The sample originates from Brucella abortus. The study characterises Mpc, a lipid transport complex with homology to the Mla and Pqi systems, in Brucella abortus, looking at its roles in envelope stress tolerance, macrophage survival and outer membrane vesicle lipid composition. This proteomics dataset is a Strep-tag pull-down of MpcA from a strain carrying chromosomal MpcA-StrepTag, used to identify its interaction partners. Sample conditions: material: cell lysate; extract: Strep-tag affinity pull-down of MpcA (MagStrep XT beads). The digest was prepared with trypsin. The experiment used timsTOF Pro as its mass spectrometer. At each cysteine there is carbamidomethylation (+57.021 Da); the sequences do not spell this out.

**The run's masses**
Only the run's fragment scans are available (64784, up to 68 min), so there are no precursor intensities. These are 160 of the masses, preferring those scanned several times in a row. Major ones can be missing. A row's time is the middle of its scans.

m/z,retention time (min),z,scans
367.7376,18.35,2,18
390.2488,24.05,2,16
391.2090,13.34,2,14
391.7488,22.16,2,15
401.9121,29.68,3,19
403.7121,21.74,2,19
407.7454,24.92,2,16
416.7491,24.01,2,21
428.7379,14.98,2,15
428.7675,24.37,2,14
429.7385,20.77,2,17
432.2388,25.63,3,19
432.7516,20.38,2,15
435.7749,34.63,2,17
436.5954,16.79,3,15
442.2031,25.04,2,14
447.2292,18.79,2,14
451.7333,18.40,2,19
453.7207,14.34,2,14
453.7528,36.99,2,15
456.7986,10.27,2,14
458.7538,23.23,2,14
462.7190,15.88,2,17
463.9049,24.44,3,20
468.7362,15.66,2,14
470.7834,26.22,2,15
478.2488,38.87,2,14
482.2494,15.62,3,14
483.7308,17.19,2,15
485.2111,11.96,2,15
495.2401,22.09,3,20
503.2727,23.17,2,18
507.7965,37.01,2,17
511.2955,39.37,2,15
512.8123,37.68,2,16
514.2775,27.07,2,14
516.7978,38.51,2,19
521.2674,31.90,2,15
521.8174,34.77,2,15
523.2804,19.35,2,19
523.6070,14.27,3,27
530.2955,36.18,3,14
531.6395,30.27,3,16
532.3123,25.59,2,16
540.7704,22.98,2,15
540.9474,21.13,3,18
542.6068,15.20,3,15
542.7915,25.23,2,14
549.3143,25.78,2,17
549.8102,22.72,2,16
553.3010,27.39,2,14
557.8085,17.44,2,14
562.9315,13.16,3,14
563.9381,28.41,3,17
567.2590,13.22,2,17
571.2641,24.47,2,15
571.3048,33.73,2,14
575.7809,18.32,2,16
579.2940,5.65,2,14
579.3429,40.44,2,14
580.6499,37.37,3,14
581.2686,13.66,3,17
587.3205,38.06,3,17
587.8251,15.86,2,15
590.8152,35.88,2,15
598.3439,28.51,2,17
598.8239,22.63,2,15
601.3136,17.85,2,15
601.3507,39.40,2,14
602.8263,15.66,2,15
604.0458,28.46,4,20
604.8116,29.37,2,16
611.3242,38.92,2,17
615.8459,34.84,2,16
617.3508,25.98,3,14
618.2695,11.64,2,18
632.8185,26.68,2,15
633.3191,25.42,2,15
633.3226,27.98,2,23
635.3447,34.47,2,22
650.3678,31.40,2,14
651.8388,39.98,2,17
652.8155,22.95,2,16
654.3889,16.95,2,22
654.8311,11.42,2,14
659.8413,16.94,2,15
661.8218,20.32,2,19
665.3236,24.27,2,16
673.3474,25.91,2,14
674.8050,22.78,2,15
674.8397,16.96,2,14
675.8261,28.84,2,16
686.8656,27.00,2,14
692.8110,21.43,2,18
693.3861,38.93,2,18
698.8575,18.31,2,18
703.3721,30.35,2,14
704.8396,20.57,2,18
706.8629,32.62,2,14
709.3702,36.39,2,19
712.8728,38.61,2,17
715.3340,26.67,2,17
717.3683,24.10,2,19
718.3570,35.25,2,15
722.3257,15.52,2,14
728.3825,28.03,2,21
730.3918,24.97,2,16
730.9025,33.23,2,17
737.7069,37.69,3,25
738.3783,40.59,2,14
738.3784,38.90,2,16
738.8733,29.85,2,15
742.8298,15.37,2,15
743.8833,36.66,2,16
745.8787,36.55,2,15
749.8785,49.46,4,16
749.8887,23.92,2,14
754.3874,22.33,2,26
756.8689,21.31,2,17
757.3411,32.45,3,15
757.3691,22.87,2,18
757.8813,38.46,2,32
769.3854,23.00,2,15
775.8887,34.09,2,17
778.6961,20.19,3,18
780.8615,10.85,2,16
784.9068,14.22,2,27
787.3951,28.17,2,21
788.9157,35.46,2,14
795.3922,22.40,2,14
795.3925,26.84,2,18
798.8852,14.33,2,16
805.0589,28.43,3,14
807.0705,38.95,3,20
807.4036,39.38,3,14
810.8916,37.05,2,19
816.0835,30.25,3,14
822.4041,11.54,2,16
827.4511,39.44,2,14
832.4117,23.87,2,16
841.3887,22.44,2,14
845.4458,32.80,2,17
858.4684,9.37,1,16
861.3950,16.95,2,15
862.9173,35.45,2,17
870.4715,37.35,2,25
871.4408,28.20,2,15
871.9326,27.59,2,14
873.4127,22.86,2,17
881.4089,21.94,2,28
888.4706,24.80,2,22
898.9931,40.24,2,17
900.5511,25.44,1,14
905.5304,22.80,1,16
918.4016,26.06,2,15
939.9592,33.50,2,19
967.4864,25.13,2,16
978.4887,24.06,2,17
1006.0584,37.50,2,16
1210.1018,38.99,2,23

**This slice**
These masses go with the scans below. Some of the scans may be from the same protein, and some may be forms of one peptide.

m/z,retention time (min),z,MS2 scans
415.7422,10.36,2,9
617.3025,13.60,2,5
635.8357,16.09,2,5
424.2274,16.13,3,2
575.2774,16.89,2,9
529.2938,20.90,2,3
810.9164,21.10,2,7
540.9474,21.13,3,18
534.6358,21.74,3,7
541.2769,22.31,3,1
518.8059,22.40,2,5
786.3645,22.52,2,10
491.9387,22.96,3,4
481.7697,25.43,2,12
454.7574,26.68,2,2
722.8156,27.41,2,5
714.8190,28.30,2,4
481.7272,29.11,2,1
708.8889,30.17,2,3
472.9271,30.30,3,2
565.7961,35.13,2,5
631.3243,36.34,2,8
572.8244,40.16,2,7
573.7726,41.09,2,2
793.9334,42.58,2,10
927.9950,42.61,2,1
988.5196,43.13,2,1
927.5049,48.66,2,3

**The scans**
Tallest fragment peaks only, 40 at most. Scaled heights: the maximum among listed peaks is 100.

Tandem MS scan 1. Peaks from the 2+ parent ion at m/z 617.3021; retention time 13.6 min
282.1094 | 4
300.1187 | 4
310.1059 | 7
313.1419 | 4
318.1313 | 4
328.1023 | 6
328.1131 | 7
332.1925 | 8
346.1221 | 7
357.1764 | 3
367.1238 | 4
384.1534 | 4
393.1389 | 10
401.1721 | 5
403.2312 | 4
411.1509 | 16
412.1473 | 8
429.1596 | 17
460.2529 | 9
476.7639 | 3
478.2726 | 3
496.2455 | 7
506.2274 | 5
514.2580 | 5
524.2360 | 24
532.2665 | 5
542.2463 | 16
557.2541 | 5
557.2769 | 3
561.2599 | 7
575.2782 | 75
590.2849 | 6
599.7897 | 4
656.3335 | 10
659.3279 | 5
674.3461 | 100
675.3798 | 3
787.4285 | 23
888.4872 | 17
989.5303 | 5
Possible peptides: no confident match
Seems to contain ions of: ENTTIVDGAGQK (2+, m/z 616.80): y3 332.1925, y4 403.2312, y5 460.2529, y6 575.2782, y7 674.3461, y8 787.4285, y10 989.5303

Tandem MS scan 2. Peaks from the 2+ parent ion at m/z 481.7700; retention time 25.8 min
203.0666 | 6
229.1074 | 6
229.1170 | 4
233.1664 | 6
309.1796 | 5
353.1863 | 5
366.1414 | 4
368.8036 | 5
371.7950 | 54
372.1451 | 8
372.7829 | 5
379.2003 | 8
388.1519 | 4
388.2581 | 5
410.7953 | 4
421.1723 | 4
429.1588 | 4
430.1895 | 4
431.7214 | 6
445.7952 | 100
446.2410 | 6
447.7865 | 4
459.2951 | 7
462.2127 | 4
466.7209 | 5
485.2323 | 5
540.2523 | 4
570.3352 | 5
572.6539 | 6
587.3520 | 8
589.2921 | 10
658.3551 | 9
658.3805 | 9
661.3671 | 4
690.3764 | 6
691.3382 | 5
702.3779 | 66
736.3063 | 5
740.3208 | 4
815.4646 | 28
Possible peptides:
1) FLDQAGIAK, probability 0.99
Peak labels:
m/z 388.2581: y4
m/z 459.2951: y5
m/z 587.3520: y6
m/z 702.3779: y7
m/z 815.4646: y8
m/z 570.3352: y6-NH3
m/z 233.1664: a2

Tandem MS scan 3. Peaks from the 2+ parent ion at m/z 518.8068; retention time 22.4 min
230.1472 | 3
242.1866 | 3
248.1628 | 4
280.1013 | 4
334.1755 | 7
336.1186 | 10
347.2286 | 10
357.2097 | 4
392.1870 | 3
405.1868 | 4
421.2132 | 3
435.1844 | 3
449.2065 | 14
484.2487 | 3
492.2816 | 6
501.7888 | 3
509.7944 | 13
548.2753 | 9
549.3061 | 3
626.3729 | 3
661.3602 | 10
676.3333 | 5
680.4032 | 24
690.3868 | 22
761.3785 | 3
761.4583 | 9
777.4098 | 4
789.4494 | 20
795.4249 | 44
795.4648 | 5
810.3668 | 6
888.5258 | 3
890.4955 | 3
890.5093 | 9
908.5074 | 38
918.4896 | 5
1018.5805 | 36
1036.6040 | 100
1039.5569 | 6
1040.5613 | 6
Possible peptides:
1) KLDYGLVTK, probability 0.99
Peak labels:
m/z 248.1628: y2
m/z 347.2286: y3
m/z 680.4032: y6
m/z 795.4249: y7
m/z 908.5074: y8
m/z 242.1866: b2
m/z 357.2097: b3
m/z 690.3868: b6
m/z 789.4494: b7
m/z 890.4955: b8
m/z 230.1472: y2-H2O
m/z 777.4098: y7-H2O
m/z 761.4583: a7
m/z 509.7944: parent-H2O^2
m/z 1036.6040: parent
m/z 334.1755: internal YGL
m/z 336.1186: internal DYG
m/z 449.2065: internal LDYG

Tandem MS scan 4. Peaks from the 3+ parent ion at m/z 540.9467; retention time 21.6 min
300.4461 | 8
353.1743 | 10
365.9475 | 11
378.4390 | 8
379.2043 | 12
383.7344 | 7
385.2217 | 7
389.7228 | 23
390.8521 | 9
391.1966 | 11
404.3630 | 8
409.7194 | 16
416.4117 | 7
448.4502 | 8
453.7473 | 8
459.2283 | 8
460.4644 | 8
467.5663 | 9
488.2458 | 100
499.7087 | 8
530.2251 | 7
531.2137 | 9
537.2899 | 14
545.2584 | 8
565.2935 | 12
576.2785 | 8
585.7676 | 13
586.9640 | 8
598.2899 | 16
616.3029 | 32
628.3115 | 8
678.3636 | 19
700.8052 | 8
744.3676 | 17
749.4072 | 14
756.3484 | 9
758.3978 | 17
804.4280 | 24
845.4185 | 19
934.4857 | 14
Possible peptides:
1) IQHWIAQGAQPTDR, probability 0.99
Peak labels:
m/z 391.1966: y3
m/z 488.2458: y4
m/z 616.3029: y5
m/z 744.3676: y7
m/z 379.2043: b3
m/z 565.2935: b4
m/z 678.3636: b5
m/z 749.4072: b6
m/z 934.4857: b8
m/z 598.2899: y5-H2O
m/z 459.2283: b8-NH3^2
m/z 537.2899: a4

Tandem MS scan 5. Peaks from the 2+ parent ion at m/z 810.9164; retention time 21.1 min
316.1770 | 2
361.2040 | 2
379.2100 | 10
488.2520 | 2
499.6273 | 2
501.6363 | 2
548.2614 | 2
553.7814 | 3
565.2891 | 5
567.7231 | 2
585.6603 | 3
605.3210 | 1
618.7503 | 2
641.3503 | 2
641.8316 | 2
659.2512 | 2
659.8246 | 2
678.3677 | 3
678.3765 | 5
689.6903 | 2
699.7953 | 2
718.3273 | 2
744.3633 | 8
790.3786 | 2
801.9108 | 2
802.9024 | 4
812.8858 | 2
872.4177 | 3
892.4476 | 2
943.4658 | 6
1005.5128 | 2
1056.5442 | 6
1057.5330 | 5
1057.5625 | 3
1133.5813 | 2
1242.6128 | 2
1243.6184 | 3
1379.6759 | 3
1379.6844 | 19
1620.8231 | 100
The same neutral mass as scan 4, in a different charge state. Recurring here: scan 4's b3, b4, b5, y4 and y7.
Possible peptides:
1) IQHWIAQGAQPTDR, probability 0.99
Peak labels:
m/z 488.2520: y4
m/z 744.3633: y7
m/z 872.4177: y8
m/z 943.4658: y9
m/z 1056.5442: y10
m/z 1242.6128: y11
m/z 1379.6844: y12
m/z 379.2100: b3
m/z 565.2891: b4
m/z 678.3765: b5
m/z 1005.5128: b9
m/z 1133.5813: b10
m/z 361.2040: b3-H2O
m/z 548.2614: b4-NH3
m/z 801.9108: parent-H2O^2
m/z 1620.8231: parent
m/z 1243.6184: y11 13C

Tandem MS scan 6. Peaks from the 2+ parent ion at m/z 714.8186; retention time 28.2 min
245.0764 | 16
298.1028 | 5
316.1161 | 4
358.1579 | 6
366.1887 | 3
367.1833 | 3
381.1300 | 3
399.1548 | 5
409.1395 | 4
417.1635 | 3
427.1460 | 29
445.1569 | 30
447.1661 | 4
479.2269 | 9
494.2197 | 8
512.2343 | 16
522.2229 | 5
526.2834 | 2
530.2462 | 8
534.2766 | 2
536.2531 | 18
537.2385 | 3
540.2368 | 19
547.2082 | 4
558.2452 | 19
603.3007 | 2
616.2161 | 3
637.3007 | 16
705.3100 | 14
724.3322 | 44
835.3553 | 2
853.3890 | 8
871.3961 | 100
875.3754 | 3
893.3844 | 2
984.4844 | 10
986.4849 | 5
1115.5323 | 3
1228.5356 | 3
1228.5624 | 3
Possible peptides:
1) EADEIFSTGNMSK, probability 0.99
Peak labels:
m/z 479.2269: y4
m/z 536.2531: y5
m/z 637.3007: y6
m/z 724.3322: y7
m/z 871.3961: y8
m/z 984.4844: y9
m/z 1228.5624: y11
m/z 316.1161: b3
m/z 445.1569: b4
m/z 558.2452: b5
m/z 705.3100: b6
m/z 893.3844: b8
m/z 853.3890: y8-H2O
m/z 298.1028: b3-H2O
m/z 427.1460: b4-H2O
m/z 540.2368: b5-H2O
m/z 875.3754: b8-H2O
m/z 417.1635: a4
m/z 530.2462: a5
m/z 245.0764: internal DE

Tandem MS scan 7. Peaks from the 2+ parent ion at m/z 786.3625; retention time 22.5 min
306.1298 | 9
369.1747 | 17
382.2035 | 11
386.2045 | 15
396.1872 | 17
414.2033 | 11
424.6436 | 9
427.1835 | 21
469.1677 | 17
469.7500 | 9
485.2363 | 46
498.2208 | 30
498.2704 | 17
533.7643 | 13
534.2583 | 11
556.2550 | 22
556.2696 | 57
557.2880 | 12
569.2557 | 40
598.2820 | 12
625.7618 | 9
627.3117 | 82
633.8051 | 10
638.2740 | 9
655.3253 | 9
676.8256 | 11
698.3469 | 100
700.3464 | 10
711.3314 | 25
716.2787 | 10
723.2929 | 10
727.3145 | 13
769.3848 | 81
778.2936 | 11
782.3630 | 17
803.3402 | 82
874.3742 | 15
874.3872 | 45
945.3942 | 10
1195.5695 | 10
Possible peptides:
1) AAEAAAAAAAPAEEAASE, probability 0.90
Peak labels:
m/z 306.1298: y3
m/z 803.3402: y8
m/z 874.3742: y9
m/z 414.2033: b5
m/z 485.2363: b6
m/z 556.2696: b7
m/z 627.3117: b8
m/z 698.3469: b9
m/z 769.3848: b10
m/z 1195.5695: b14
m/z 396.1872: b5-H2O
m/z 386.2045: a5
m/z 369.1747: internal APAE
m/z 427.1835: internal PAEE
m/z 498.2208: internal PAEEA
m/z 569.2557: internal PAEEAA

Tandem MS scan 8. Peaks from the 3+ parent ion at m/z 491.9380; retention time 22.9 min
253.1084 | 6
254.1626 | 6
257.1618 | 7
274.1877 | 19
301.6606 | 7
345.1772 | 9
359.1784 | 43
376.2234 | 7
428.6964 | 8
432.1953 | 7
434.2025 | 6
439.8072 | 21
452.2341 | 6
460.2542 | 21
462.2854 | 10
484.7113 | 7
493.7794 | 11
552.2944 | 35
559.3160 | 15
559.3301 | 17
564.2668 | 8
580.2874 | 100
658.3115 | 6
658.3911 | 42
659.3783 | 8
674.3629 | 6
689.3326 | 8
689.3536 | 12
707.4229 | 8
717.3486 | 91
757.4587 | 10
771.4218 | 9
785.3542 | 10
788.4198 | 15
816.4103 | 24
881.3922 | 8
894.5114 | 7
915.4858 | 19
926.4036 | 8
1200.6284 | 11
Possible peptides:
1) RPYYHVVVADVR, probability 0.99
Peak labels:
m/z 274.1877: y2
m/z 460.2542: y4
m/z 559.3160: y5
m/z 658.3911: y6
m/z 757.4587: y7
m/z 894.5114: y8
m/z 254.1626: b2
m/z 580.2874: b4
m/z 717.3486: b5
m/z 359.1784: b5^2
m/z 816.4103: b6
m/z 915.4858: b7
m/z 1200.6284: b10
m/z 257.1618: y2-NH3
m/z 552.2944: a4
m/z 689.3536: a5
m/z 788.4198: a6

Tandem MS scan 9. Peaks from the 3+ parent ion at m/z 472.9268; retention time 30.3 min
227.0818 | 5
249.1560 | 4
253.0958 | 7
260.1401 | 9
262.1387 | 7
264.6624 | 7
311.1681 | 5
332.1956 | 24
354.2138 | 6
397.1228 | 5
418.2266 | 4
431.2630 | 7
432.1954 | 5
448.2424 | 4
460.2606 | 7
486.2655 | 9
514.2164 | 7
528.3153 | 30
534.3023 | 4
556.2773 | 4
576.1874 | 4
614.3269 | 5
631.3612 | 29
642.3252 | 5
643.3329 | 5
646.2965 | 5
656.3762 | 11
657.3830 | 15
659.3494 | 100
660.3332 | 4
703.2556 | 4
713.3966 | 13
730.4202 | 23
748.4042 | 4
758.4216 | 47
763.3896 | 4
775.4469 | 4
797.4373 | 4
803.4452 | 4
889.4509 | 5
Possible peptides:
1) RPYLEVMPVNAK, probability 0.90
Peak labels:
m/z 332.1956: y3
m/z 431.2630: y4
m/z 528.3153: y5
m/z 264.6624: y5^2
m/z 659.3494: b5
m/z 758.4216: b6
m/z 889.4509: b7
m/z 642.3252: b5-NH3
m/z 631.3612: a5

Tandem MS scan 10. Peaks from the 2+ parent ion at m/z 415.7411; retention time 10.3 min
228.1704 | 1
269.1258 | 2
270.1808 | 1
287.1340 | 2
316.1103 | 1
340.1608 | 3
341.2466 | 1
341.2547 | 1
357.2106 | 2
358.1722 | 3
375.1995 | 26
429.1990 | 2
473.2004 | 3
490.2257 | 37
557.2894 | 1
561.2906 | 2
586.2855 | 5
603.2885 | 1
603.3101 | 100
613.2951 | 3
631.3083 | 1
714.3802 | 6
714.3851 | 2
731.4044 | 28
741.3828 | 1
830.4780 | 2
Possible peptides:
1) VKLDAER, probability 0.99
Peak labels:
m/z 375.1995: y3
m/z 490.2257: y4
m/z 603.3101: y5
m/z 731.4044: y6
m/z 228.1704: b2
m/z 341.2547: b3
m/z 287.1340: y2-NH3
m/z 358.1722: y3-NH3
m/z 473.2004: y4-NH3
m/z 586.2855: y5-NH3
m/z 714.3802: y6-NH3
m/z 830.4780: parent
m/z 357.2106: internal KLD
m/z 429.1990: internal LDAE

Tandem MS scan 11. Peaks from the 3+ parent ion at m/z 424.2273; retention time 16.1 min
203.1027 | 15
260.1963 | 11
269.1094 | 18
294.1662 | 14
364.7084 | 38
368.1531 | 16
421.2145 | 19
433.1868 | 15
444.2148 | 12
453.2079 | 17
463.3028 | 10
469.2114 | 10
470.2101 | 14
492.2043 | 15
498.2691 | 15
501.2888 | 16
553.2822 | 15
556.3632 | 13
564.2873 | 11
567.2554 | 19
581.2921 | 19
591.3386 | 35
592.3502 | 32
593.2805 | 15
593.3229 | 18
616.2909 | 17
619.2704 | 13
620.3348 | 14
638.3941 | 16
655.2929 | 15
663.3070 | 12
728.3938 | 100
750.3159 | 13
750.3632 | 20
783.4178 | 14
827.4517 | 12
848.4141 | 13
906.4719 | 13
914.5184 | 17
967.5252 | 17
Possible peptides:
1) EAGVSVHETTLK, probability 0.90
Peak labels:
m/z 260.1963: y2
m/z 591.3386: y5
m/z 728.3938: y6
m/z 827.4517: y7
m/z 444.2148: b5
m/z 453.2079: internal SVHE

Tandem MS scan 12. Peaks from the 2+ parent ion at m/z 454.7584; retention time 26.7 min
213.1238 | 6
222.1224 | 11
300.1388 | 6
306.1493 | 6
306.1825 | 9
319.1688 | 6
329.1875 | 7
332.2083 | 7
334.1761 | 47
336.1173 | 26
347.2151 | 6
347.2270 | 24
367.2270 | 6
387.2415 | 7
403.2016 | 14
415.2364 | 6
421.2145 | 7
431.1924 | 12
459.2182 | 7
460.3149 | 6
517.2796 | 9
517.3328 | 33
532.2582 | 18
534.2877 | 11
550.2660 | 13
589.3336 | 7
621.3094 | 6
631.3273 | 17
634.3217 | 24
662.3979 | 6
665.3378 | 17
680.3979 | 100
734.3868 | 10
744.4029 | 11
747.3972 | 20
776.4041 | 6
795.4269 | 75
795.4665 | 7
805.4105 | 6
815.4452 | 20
Relative to scan 3, the neutral mass is about 128.10 Da lighter. Recurring here: that scan's y3, y6 and y7.
Possible peptides:
1) LDYGLVTK, probability 0.99
Peak labels:
m/z 347.2270: y3
m/z 460.3149: y4
m/z 517.3328: y5
m/z 680.3979: y6
m/z 795.4269: y7
m/z 662.3979: y6-H2O
m/z 431.1924: b4-H2O
m/z 744.4029: b7-H2O
m/z 334.1761: internal YGL
m/z 336.1173: internal DYG

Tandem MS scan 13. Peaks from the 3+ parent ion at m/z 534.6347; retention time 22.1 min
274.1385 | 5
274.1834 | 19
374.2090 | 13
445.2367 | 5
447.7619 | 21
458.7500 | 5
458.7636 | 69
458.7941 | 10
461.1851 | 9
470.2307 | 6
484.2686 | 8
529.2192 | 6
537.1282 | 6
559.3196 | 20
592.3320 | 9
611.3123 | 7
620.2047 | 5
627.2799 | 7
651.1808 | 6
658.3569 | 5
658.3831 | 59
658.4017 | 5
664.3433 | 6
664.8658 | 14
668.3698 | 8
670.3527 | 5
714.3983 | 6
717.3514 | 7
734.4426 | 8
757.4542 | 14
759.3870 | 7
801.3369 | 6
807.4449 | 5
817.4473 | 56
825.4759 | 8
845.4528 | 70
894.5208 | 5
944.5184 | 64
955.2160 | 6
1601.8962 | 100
Against scan 8, the neutral mass is about 128.09 Da heavier. Shared peaks include that scan's y2, y5, y6, y7 and y8. Moved by the same mass: scan 8's b5 to 845.4528 (b6 here), b6 to 944.5184 (b7 here).
Possible peptides:
1) KRPYYHVVVADVR, probability 0.99
Peak labels:
m/z 274.1834: y2
m/z 559.3196: y5
m/z 658.3831: y6
m/z 757.4542: y7
m/z 894.5208: y8
m/z 447.7619: y8^2
m/z 845.4528: b6
m/z 944.5184: b7
m/z 664.8658: b11^2
m/z 714.3983: b12^2
m/z 817.4473: a6
m/z 1601.8962: parent
m/z 759.3870: internal PYYHVV

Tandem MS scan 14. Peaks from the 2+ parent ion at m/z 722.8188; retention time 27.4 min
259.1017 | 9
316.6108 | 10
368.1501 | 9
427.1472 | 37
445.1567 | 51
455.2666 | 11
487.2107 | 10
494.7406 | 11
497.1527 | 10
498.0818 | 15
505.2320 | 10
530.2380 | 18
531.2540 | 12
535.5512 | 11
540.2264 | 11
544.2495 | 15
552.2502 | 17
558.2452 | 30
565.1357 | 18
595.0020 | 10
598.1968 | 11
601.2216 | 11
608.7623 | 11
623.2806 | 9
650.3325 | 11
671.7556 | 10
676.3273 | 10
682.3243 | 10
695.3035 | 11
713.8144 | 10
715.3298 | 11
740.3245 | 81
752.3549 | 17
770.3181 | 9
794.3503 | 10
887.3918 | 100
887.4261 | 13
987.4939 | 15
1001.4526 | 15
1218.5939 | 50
Against scan 6, this peptide measures about 16.00 Da heavier. The peaks in common include scan 6's b4 and b5. Moved by the same mass: that scan's y5 to 552.2502, y7 to 740.3245, y8 to 887.3918.
Possible peptides:
1) EADEIFSTGNM[Oxidation]SK, probability 0.90
Peak labels:
m/z 552.2502: y5
m/z 740.3245: y7
m/z 887.3918: y8
m/z 445.1567: b4
m/z 558.2452: b5
m/z 676.3273: y7-CH4SO
m/z 427.1472: b4-H2O
m/z 540.2264: b5-H2O
m/z 713.8144: parent-H2O^2
m/z 505.2320: internal DEIF

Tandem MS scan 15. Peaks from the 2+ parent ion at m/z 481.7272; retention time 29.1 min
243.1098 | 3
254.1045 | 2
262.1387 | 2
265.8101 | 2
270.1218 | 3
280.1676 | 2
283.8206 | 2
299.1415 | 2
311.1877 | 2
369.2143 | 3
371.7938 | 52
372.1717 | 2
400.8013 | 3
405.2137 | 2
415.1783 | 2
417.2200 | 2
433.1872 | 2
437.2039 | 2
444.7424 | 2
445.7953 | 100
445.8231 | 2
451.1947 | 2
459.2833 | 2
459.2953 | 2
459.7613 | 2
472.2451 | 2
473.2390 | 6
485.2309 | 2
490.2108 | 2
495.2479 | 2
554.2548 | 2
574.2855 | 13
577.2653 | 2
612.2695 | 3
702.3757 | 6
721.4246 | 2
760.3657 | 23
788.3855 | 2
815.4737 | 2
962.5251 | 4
Possible peptides:
1) AMWTYYK, probability 0.95
Peak labels:
m/z 473.2390: y3
m/z 574.2855: y4
m/z 760.3657: y5
m/z 490.2108: b4
m/z 372.1717: y5-NH3^2
m/z 437.2039: y6-H2O^2

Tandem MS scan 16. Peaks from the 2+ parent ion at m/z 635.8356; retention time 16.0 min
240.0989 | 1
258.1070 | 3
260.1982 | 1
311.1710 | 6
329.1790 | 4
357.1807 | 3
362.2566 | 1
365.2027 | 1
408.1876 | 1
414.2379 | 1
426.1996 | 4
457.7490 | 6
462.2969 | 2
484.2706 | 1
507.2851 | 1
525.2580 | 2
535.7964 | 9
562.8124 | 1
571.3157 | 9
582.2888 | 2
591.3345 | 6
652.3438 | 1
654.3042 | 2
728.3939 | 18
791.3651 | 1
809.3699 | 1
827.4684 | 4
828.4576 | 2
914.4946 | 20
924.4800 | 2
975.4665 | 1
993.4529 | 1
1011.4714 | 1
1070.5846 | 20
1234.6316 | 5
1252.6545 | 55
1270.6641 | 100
Same neutral mass as scan 11, at another charge and at about the same time. Shared peaks include scan 11's y2, y5, y6 and y7.
Possible peptides:
1) EAGVSVHETTLK, probability 0.99
Peak labels:
m/z 260.1982: y2
m/z 462.2969: y4
m/z 591.3345: y5
m/z 728.3939: y6
m/z 827.4684: y7
m/z 414.2379: y7^2
m/z 914.4946: y8
m/z 457.7490: y8^2
m/z 507.2851: y9^2
m/z 1070.5846: y10
m/z 535.7964: y10^2
m/z 571.3157: y11^2
m/z 258.1070: b3
m/z 357.1807: b4
m/z 809.3699: b8
m/z 1011.4714: b10
m/z 240.0989: b3-H2O
m/z 426.1996: b5-H2O
m/z 525.2580: b6-H2O
m/z 791.3651: b8-H2O
m/z 993.4529: b10-H2O
m/z 1270.6641: parent

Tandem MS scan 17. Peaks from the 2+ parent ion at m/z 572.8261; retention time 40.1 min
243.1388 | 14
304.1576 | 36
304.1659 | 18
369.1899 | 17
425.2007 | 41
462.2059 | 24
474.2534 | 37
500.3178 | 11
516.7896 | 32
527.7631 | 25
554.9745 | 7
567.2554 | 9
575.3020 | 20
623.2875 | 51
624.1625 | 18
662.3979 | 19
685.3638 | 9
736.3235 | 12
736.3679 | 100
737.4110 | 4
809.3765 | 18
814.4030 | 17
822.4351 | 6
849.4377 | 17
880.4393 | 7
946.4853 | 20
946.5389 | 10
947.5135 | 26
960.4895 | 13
Possible peptides:
1) VVPIIGFDER, probability 0.99
Peak labels:
m/z 304.1576: y2
m/z 623.2875: y5
m/z 736.3679: y6
m/z 849.4377: y7
m/z 946.4853: y8

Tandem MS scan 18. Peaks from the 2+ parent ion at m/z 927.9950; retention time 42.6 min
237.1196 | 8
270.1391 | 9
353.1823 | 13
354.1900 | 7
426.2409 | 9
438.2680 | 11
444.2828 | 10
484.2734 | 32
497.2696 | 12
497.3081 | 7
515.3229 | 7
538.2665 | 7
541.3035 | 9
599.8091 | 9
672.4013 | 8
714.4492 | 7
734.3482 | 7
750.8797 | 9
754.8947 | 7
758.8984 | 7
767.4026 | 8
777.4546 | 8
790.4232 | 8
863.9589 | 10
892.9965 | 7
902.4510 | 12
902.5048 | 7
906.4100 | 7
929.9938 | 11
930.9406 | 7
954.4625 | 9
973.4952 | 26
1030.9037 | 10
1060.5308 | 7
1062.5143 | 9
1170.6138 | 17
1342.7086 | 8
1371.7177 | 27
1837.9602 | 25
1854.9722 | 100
Possible peptides:
1) ALGLEPTLSAN[Deamidated]DIEALAR, probability 0.85
Peak labels:
m/z 672.4013: y6
m/z 902.4510: y8
m/z 973.4952: y9
m/z 1060.5308: y10
m/z 1371.7177: y13
m/z 750.8797: y14^2
m/z 484.2734: b5
m/z 541.3035: y5-H2O
m/z 777.4546: b8-H2O
m/z 1854.9722: parent

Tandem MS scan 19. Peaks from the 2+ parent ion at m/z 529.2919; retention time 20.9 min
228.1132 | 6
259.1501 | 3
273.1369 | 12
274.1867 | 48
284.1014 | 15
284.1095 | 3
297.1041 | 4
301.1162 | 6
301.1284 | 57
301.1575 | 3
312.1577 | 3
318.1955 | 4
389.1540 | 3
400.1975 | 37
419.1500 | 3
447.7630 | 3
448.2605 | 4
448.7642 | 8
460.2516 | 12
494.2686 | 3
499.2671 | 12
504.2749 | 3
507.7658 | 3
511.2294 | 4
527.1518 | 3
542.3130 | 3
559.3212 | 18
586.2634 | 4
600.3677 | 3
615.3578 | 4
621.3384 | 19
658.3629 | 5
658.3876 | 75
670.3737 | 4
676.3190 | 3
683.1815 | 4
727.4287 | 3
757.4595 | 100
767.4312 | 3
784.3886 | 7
Relative to scan 8, this peptide measures about 416.22 Da lighter. The peaks in common include that scan's y2, y4, y5, y6 and y7. Shifted by that mass: scan 8's b5 to 301.1284 (b2 here), b6 to 400.1975 (b3 here), b7 to 499.2671 (b4 here), b10 to 784.3886 (b7 here).
Possible peptides:
1) YHVVVADVR, probability 0.99
Peak labels:
m/z 274.1867: y2
m/z 460.2516: y4
m/z 559.3212: y5
m/z 658.3876: y6
m/z 757.4595: y7
m/z 447.7630: y8^2
m/z 301.1284: b2
m/z 400.1975: b3
m/z 499.2671: b4
m/z 784.3886: b7
m/z 273.1369: a2

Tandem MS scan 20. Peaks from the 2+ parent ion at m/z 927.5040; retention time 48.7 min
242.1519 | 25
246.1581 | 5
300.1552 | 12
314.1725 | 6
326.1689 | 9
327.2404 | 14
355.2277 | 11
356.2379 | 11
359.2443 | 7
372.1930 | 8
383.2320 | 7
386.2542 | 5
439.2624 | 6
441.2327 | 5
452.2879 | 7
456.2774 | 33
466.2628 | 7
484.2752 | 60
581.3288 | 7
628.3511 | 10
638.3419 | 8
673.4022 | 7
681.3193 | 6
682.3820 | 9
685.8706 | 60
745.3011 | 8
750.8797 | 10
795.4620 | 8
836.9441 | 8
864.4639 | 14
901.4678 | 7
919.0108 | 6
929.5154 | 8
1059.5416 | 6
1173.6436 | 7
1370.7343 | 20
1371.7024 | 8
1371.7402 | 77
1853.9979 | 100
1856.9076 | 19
Compared with scan 18, this peptide measures about 0.98 Da lighter. Recurring here: scan 18's b5. Shifted by that mass: that scan's y8 to 901.4678, y10 to 1059.5416, y13 to 1370.7343.
Possible peptides:
1) ALGLEPTLSANDIEALAR, probability 0.99
Peak labels:
m/z 246.1581: y2
m/z 359.2443: y3
m/z 901.4678: y8
m/z 1059.5416: y10
m/z 1370.7343: y13
m/z 685.8706: y13^2
m/z 242.1519: b3
m/z 355.2277: b4
m/z 484.2752: b5
m/z 581.3288: b6
m/z 682.3820: b7
m/z 795.4620: b8
m/z 466.2628: b5-H2O
m/z 327.2404: a4
m/z 1853.9979: parent
m/z 300.1552: internal GLE
m/z 314.1725: internal IEA
m/z 441.2327: internal LEPT

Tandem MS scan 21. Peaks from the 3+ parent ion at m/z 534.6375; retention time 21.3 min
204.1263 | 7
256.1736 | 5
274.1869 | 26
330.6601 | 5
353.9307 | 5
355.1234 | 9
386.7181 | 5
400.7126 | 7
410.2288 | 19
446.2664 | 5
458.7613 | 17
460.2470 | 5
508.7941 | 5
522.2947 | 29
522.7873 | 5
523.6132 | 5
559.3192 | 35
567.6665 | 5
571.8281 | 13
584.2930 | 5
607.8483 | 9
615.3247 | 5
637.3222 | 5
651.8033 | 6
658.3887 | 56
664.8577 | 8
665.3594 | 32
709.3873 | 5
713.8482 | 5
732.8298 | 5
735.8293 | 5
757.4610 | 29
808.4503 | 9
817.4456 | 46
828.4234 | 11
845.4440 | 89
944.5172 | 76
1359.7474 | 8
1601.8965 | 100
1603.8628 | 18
Same precursor as scan 13. The peaks in common include that scan's b6, b7, b11^2, y2, y5, y6 and y7.
Possible peptides:
1) KRPYYHVVVADVR, probability 0.90
Peak labels:
m/z 274.1869: y2
m/z 460.2470: y4
m/z 559.3192: y5
m/z 658.3887: y6
m/z 757.4610: y7
m/z 845.4440: b6
m/z 944.5172: b7
m/z 522.2947: b8^2
m/z 571.8281: b9^2
m/z 664.8577: b11^2
m/z 828.4234: b6-NH3
m/z 817.4456: a6
m/z 1601.8965: parent

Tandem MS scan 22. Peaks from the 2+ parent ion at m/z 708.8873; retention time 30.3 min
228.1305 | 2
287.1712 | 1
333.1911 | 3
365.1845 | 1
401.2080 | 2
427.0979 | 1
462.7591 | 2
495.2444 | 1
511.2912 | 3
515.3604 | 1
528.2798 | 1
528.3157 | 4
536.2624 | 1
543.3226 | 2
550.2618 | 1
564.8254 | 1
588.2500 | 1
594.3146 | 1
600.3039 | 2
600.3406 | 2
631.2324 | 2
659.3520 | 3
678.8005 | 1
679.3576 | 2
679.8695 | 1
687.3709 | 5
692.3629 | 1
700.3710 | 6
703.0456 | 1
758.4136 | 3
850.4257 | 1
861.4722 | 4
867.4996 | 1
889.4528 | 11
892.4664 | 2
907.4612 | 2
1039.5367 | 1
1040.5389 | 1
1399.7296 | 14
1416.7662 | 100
The same neutral mass as scan 9, in a different charge state and at about the same time. Shared peaks include that scan's b5, b6, b7 and y5.
Possible peptides:
1) RPYLEVMPVNAK, probability 0.90
Peak labels:
m/z 528.3157: y5
m/z 659.3520: b5
m/z 758.4136: b6
m/z 889.4528: b7
m/z 600.3039: b10^2
m/z 511.2912: y5-NH3
m/z 700.3710: parent-NH3^2

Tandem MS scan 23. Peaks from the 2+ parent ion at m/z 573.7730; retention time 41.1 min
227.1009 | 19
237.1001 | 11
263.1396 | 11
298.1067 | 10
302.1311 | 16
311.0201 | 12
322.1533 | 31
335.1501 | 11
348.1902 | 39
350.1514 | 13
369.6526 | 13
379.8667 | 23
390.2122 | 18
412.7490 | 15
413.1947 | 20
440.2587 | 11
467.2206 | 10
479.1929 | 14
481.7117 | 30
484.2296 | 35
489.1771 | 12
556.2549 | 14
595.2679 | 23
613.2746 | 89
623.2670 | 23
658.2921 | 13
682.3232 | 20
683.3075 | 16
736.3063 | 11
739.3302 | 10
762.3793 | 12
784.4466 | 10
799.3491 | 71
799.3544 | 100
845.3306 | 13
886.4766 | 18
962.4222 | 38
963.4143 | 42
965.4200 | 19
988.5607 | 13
Possible peptides:
1) ALYWEWAHA, probability 0.99
Peak labels:
m/z 484.2296: y4
m/z 613.2746: y5
m/z 799.3544: y6
m/z 962.4222: y7
m/z 481.7117: y7^2
m/z 348.1902: b3
m/z 595.2679: y5-H2O
m/z 479.1929: internal YWE

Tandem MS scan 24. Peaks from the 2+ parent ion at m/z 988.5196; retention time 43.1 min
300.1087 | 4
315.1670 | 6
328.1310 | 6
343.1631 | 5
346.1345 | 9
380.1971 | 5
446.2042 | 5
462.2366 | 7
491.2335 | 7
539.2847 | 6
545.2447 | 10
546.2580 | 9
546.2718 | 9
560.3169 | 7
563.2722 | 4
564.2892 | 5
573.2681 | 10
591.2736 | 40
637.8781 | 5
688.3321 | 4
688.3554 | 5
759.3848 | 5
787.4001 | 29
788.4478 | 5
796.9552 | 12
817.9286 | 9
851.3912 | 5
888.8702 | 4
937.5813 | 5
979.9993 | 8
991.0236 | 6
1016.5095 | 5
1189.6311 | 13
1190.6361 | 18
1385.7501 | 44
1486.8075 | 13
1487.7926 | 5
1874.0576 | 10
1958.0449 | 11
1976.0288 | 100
Possible peptides:
1) GGEVFTPVPNGTFLNGITR, probability 0.90
Peak labels:
m/z 560.3169: y5
m/z 1189.6311: y11
m/z 1385.7501: y13
m/z 1486.8075: y14
m/z 343.1631: b4
m/z 591.2736: b6
m/z 688.3321: b7
m/z 787.4001: b8
m/z 573.2681: b6-H2O
m/z 315.1670: a4
m/z 979.9993: parent-NH3^2
m/z 1976.0288: parent
m/z 1190.6361: y11 13C

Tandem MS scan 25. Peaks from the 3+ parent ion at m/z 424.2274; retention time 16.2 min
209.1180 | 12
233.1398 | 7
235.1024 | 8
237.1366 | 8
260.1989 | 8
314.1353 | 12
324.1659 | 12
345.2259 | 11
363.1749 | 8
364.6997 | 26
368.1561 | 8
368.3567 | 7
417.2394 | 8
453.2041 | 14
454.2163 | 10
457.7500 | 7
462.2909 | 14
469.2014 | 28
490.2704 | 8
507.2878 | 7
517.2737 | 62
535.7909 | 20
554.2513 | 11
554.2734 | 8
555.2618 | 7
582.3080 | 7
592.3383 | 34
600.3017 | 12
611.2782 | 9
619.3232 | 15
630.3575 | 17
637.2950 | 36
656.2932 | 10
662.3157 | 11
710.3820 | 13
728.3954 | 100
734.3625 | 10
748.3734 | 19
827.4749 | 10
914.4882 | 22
The same neutral mass as scan 16, at another charge and at about the same time. Shared peaks include that scan's y2, y4, y6, y7, y8, y8^2, y9^2 and y10^2.
Possible peptides:
1) EAGVSVHETTLK, probability 0.99
Peak labels:
m/z 260.1989: y2
m/z 462.2909: y4
m/z 728.3954: y6
m/z 364.6997: y6^2
m/z 827.4749: y7
m/z 914.4882: y8
m/z 457.7500: y8^2
m/z 507.2878: y9^2
m/z 535.7909: y10^2
m/z 710.3820: y6-H2O
m/z 662.3157: b7-H2O
m/z 324.1659: internal SVH
m/z 368.1561: internal HET
m/z 469.2014: internal HETT

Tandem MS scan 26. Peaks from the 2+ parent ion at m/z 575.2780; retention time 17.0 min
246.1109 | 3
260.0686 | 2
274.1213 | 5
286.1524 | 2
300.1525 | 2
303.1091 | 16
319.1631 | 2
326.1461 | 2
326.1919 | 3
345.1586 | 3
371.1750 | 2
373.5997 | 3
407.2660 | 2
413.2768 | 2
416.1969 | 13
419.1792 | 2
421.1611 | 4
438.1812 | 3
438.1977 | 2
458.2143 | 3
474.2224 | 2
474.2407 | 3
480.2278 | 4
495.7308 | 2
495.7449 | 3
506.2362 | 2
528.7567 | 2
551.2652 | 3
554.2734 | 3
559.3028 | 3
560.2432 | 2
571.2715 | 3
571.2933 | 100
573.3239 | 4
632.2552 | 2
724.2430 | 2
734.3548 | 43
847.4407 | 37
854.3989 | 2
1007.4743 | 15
Possible peptides:
1) AACLYPNNAR, probability 0.99
Peak labels:
m/z 474.2407: y4
m/z 571.2933: y5
m/z 286.1524: y5^2
m/z 734.3548: y6
m/z 847.4407: y7
m/z 1007.4743: y8
m/z 303.1091: b3
m/z 416.1969: b4
m/z 554.2734: y5-NH3
m/z 495.7308: y8-NH3^2
m/z 274.1213: internal CL
m/z 326.1461: internal PNN
m/z 345.1586: internal ACL

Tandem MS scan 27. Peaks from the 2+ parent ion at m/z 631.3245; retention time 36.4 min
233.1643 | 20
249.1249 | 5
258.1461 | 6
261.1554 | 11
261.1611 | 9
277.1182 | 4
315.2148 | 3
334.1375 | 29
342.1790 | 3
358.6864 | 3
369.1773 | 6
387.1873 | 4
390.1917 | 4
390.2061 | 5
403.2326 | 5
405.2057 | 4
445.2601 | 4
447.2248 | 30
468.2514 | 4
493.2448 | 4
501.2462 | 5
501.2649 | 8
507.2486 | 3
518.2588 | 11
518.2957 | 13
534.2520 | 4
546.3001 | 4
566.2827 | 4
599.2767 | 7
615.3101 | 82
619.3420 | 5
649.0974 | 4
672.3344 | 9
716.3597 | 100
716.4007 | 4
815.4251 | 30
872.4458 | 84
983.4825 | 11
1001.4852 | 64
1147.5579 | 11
Possible peptides:
1) LFEGVTPDLDR, probability 0.99
Peak labels:
m/z 403.2326: y3
m/z 518.2588: y4
m/z 615.3101: y5
m/z 716.3597: y6
m/z 358.6864: y6^2
m/z 815.4251: y7
m/z 872.4458: y8
m/z 1001.4852: y9
m/z 501.2462: y9^2
m/z 261.1611: b2
m/z 390.2061: b3
m/z 447.2248: b4
m/z 546.3001: b5
m/z 983.4825: y9-H2O
m/z 233.1643: a2
m/z 518.2957: a5
m/z 249.1249: internal FE-CO
m/z 258.1461: internal GVT
m/z 277.1182: internal FE
m/z 387.1873: internal EGVT

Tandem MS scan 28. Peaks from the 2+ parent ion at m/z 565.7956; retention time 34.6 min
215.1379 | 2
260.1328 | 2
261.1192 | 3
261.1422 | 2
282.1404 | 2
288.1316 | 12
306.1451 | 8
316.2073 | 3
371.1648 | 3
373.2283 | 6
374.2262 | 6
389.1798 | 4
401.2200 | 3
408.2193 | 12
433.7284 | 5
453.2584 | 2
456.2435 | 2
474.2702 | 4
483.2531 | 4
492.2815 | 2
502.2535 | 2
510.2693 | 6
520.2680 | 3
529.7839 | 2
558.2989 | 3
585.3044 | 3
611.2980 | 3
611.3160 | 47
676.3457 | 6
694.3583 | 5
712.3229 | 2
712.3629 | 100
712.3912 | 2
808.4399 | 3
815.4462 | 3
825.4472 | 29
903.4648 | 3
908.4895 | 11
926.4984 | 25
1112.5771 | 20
Possible peptides:
1) GFTITTTSFR, probability 0.99
Peak labels:
m/z 510.2693: y4
m/z 611.3160: y5
m/z 712.3629: y6
m/z 825.4472: y7
m/z 926.4984: y8
m/z 306.1451: b3
m/z 694.3583: y6-H2O
m/z 908.4895: y8-H2O
m/z 288.1316: b3-H2O
m/z 401.2200: b4-H2O
m/z 215.1379: internal TI

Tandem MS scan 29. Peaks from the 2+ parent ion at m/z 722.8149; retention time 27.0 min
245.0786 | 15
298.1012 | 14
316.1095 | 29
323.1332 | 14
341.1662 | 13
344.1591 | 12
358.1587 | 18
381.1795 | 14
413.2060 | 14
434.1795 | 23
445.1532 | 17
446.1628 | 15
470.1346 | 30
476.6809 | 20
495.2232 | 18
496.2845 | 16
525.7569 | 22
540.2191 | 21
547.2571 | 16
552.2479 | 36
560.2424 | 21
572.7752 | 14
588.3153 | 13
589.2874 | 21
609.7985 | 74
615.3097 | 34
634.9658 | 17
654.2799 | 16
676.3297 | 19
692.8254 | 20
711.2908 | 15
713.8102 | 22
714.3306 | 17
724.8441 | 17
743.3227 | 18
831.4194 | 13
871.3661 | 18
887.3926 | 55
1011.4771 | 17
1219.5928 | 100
Same precursor as scan 14 and at about the same time. Shared peaks include scan 14's b4, y5 and y8.
Possible peptides:
1) EADEIFSTGNM[Oxidation]SK, probability 0.99
Peak labels:
m/z 381.1795: y3
m/z 495.2232: y4
m/z 552.2479: y5
m/z 887.3926: y8
m/z 316.1095: b3
m/z 445.1532: b4
m/z 676.3297: y7-CH4SO
m/z 298.1012: b3-H2O
m/z 713.8102: parent-H2O^2
m/z 358.1587: internal DEI

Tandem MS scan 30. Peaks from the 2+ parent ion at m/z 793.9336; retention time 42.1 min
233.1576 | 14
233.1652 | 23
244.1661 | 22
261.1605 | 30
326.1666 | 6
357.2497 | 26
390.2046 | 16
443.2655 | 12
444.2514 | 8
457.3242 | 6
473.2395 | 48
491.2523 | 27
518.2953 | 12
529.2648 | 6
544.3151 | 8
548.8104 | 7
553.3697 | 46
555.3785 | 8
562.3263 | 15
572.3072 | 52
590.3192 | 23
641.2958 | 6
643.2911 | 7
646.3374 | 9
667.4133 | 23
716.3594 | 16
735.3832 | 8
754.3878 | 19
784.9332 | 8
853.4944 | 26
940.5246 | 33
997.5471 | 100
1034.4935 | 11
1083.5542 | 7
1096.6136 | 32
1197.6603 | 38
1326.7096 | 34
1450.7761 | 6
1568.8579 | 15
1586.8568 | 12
Possible peptides:
1) FIETVGSWNPVLPK, probability 0.99
Peak labels:
m/z 244.1661: y2
m/z 357.2497: y3
m/z 553.3697: y5
m/z 667.4133: y6
m/z 853.4944: y7
m/z 940.5246: y8
m/z 997.5471: y9
m/z 1096.6136: y10
m/z 548.8104: y10^2
m/z 1197.6603: y11
m/z 1326.7096: y12
m/z 261.1605: b2
m/z 390.2046: b3
m/z 491.2523: b4
m/z 590.3192: b5
m/z 1034.4935: b9
m/z 473.2395: b4-H2O
m/z 572.3072: b5-H2O
m/z 716.3594: b7-H2O
m/z 233.1652: a2
m/z 562.3263: a5
m/z 784.9332: parent-H2O^2
m/z 1586.8568: parent

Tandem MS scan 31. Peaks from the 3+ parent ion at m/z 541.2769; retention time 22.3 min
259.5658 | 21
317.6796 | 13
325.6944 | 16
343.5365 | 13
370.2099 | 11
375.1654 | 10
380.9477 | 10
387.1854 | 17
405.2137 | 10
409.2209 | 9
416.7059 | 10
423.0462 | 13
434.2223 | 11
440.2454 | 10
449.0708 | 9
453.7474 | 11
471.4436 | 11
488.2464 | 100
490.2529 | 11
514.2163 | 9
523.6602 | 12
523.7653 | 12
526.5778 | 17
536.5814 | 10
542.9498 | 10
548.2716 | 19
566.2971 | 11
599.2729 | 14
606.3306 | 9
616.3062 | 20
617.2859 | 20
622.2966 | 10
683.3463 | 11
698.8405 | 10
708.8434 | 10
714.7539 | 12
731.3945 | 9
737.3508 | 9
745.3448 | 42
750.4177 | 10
Against scan 4, the neutral mass is about 0.99 Da heavier. The peaks in common include scan 4's y4. Shifted by that mass: scan 4's y5 to 617.2859, y7 to 745.3448.
Possible peptides:
1) IQHWIAQGAQ[Deamidated]PTDR, probability 0.70
Peak labels:
m/z 488.2464: y4
m/z 617.2859: y5
m/z 745.3448: y7
m/z 622.2966: y11^2
m/z 616.3062: b11^2
m/z 599.2729: y5-H2O
m/z 548.2716: b4-NH3
m/z 731.3945: b6-H2O

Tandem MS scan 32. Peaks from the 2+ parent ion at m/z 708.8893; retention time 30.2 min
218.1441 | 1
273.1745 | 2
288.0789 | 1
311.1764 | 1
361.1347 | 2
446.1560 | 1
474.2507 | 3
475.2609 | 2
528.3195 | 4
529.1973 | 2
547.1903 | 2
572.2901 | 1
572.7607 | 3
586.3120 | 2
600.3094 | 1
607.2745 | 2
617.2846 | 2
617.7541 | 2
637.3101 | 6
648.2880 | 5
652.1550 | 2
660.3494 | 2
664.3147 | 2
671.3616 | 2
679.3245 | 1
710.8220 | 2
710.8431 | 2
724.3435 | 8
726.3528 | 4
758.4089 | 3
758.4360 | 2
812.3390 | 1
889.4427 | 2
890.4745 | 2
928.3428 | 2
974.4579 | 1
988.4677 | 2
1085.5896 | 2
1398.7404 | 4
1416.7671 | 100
Same precursor as scan 22 and at about the same time. Recurring here: that scan's b6, b7, b10^2 and y5.
Possible peptides:
1) RPYLEVMPVNAK, probability 0.90
Peak labels:
m/z 528.3195: y5
m/z 758.4360: y7
m/z 758.4089: b6
m/z 889.4427: b7
m/z 1085.5896: b9
m/z 600.3094: b10^2
m/z 1416.7671: parent

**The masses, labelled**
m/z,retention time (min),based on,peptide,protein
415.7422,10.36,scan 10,VKLDAER,rpsP
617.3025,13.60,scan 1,unknown,-
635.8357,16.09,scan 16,EAGVSVHETTLK,Probable branched-chain-amino-acid aminotransferase (Q2YKS6)
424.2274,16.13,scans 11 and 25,EAGVSVHETTLK,Probable branched-chain-amino-acid aminotransferase (Q2YKS6)
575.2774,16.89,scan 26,AACLYPNNAR,Probable branched-chain-amino-acid aminotransferase (Q2YKS6)
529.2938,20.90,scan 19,YHVVVADVR,rpsP
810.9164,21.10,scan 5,IQHWIAQGAQPTDR,rpsP
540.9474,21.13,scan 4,IQHWIAQGAQPTDR,rpsP
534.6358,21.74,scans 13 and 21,KRPYYHVVVADVR,rpsP
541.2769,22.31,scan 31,IQHWIAQGAQ[Deamidated]PTDR (uncertain),"rpsP, if the peptide is right"
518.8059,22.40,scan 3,KLDYGLVTK,Probable branched-chain-amino-acid aminotransferase (Q2YKS6)
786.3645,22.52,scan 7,AAEAAAAAAAPAEEAASE,rpsP
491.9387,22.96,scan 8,RPYYHVVVADVR,rpsP
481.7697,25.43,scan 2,FLDQAGIAK,rpsP
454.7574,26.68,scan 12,LDYGLVTK,Probable branched-chain-amino-acid aminotransferase (Q2YKS6)
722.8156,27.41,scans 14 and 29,EADEIFSTGNM[Oxidation]SK,Probable branched-chain-amino-acid aminotransferase (Q2YKS6)
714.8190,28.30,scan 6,EADEIFSTGNMSK,Probable branched-chain-amino-acid aminotransferase (Q2YKS6)
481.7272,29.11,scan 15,AMWTYYK,Probable branched-chain-amino-acid aminotransferase (Q2YKS6)
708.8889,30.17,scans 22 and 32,RPYLEVMPVNAK,Probable branched-chain-amino-acid aminotransferase (Q2YKS6)
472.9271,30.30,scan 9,RPYLEVMPVNAK,Probable branched-chain-amino-acid aminotransferase (Q2YKS6)
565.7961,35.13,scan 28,GFTITTTSFR,Probable branched-chain-amino-acid aminotransferase (Q2YKS6)
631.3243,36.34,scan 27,LFEGVTPDLDR,Probable branched-chain-amino-acid aminotransferase (Q2YKS6)
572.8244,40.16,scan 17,VVPIIGFDER,Probable branched-chain-amino-acid aminotransferase (Q2YKS6)
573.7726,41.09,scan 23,ALYWEWAHA,Probable branched-chain-amino-acid aminotransferase (Q2YKS6)
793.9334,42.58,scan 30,FIETVGSWNPVLPK,rpsP
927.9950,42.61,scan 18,ALGLEPTLSAN[Deamidated]DIEALAR,Probable branched-chain-amino-acid aminotransferase (Q2YKS6)
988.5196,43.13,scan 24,GGEVFTPVPNGTFLNGITR,Probable branched-chain-amino-acid aminotransferase (Q2YKS6)
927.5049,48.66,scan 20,ALGLEPTLSANDIEALAR,Probable branched-chain-amino-acid aminotransferase (Q2YKS6)

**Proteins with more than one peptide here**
- Scans 2, 4, 5, 7, 8, 10, 13, 19, 21 and 30: 8 peptides of Small ribosomal subunit protein bS16 (rpsP, Q57B65). These scans cover residues 14-26, 33-46, 51-71, 75-83 and 117-134 of its 134 residues. Scan 31 may belong here too.
- Scans 3, 6, 9, 11, 12, 14, 15, 16, 17, 18, 20, 22, 23, 24, 25, 26, 27, 28, 29 and 32: 13 peptides of Probable branched-chain-amino-acid aminotransferase (BAB2_0572, Q2YKS6). These scans cover residues 70-76, 106-116, 127-144, 195-226, 261-279, 288-299, 305-336 and 340-348 of its 348 residues.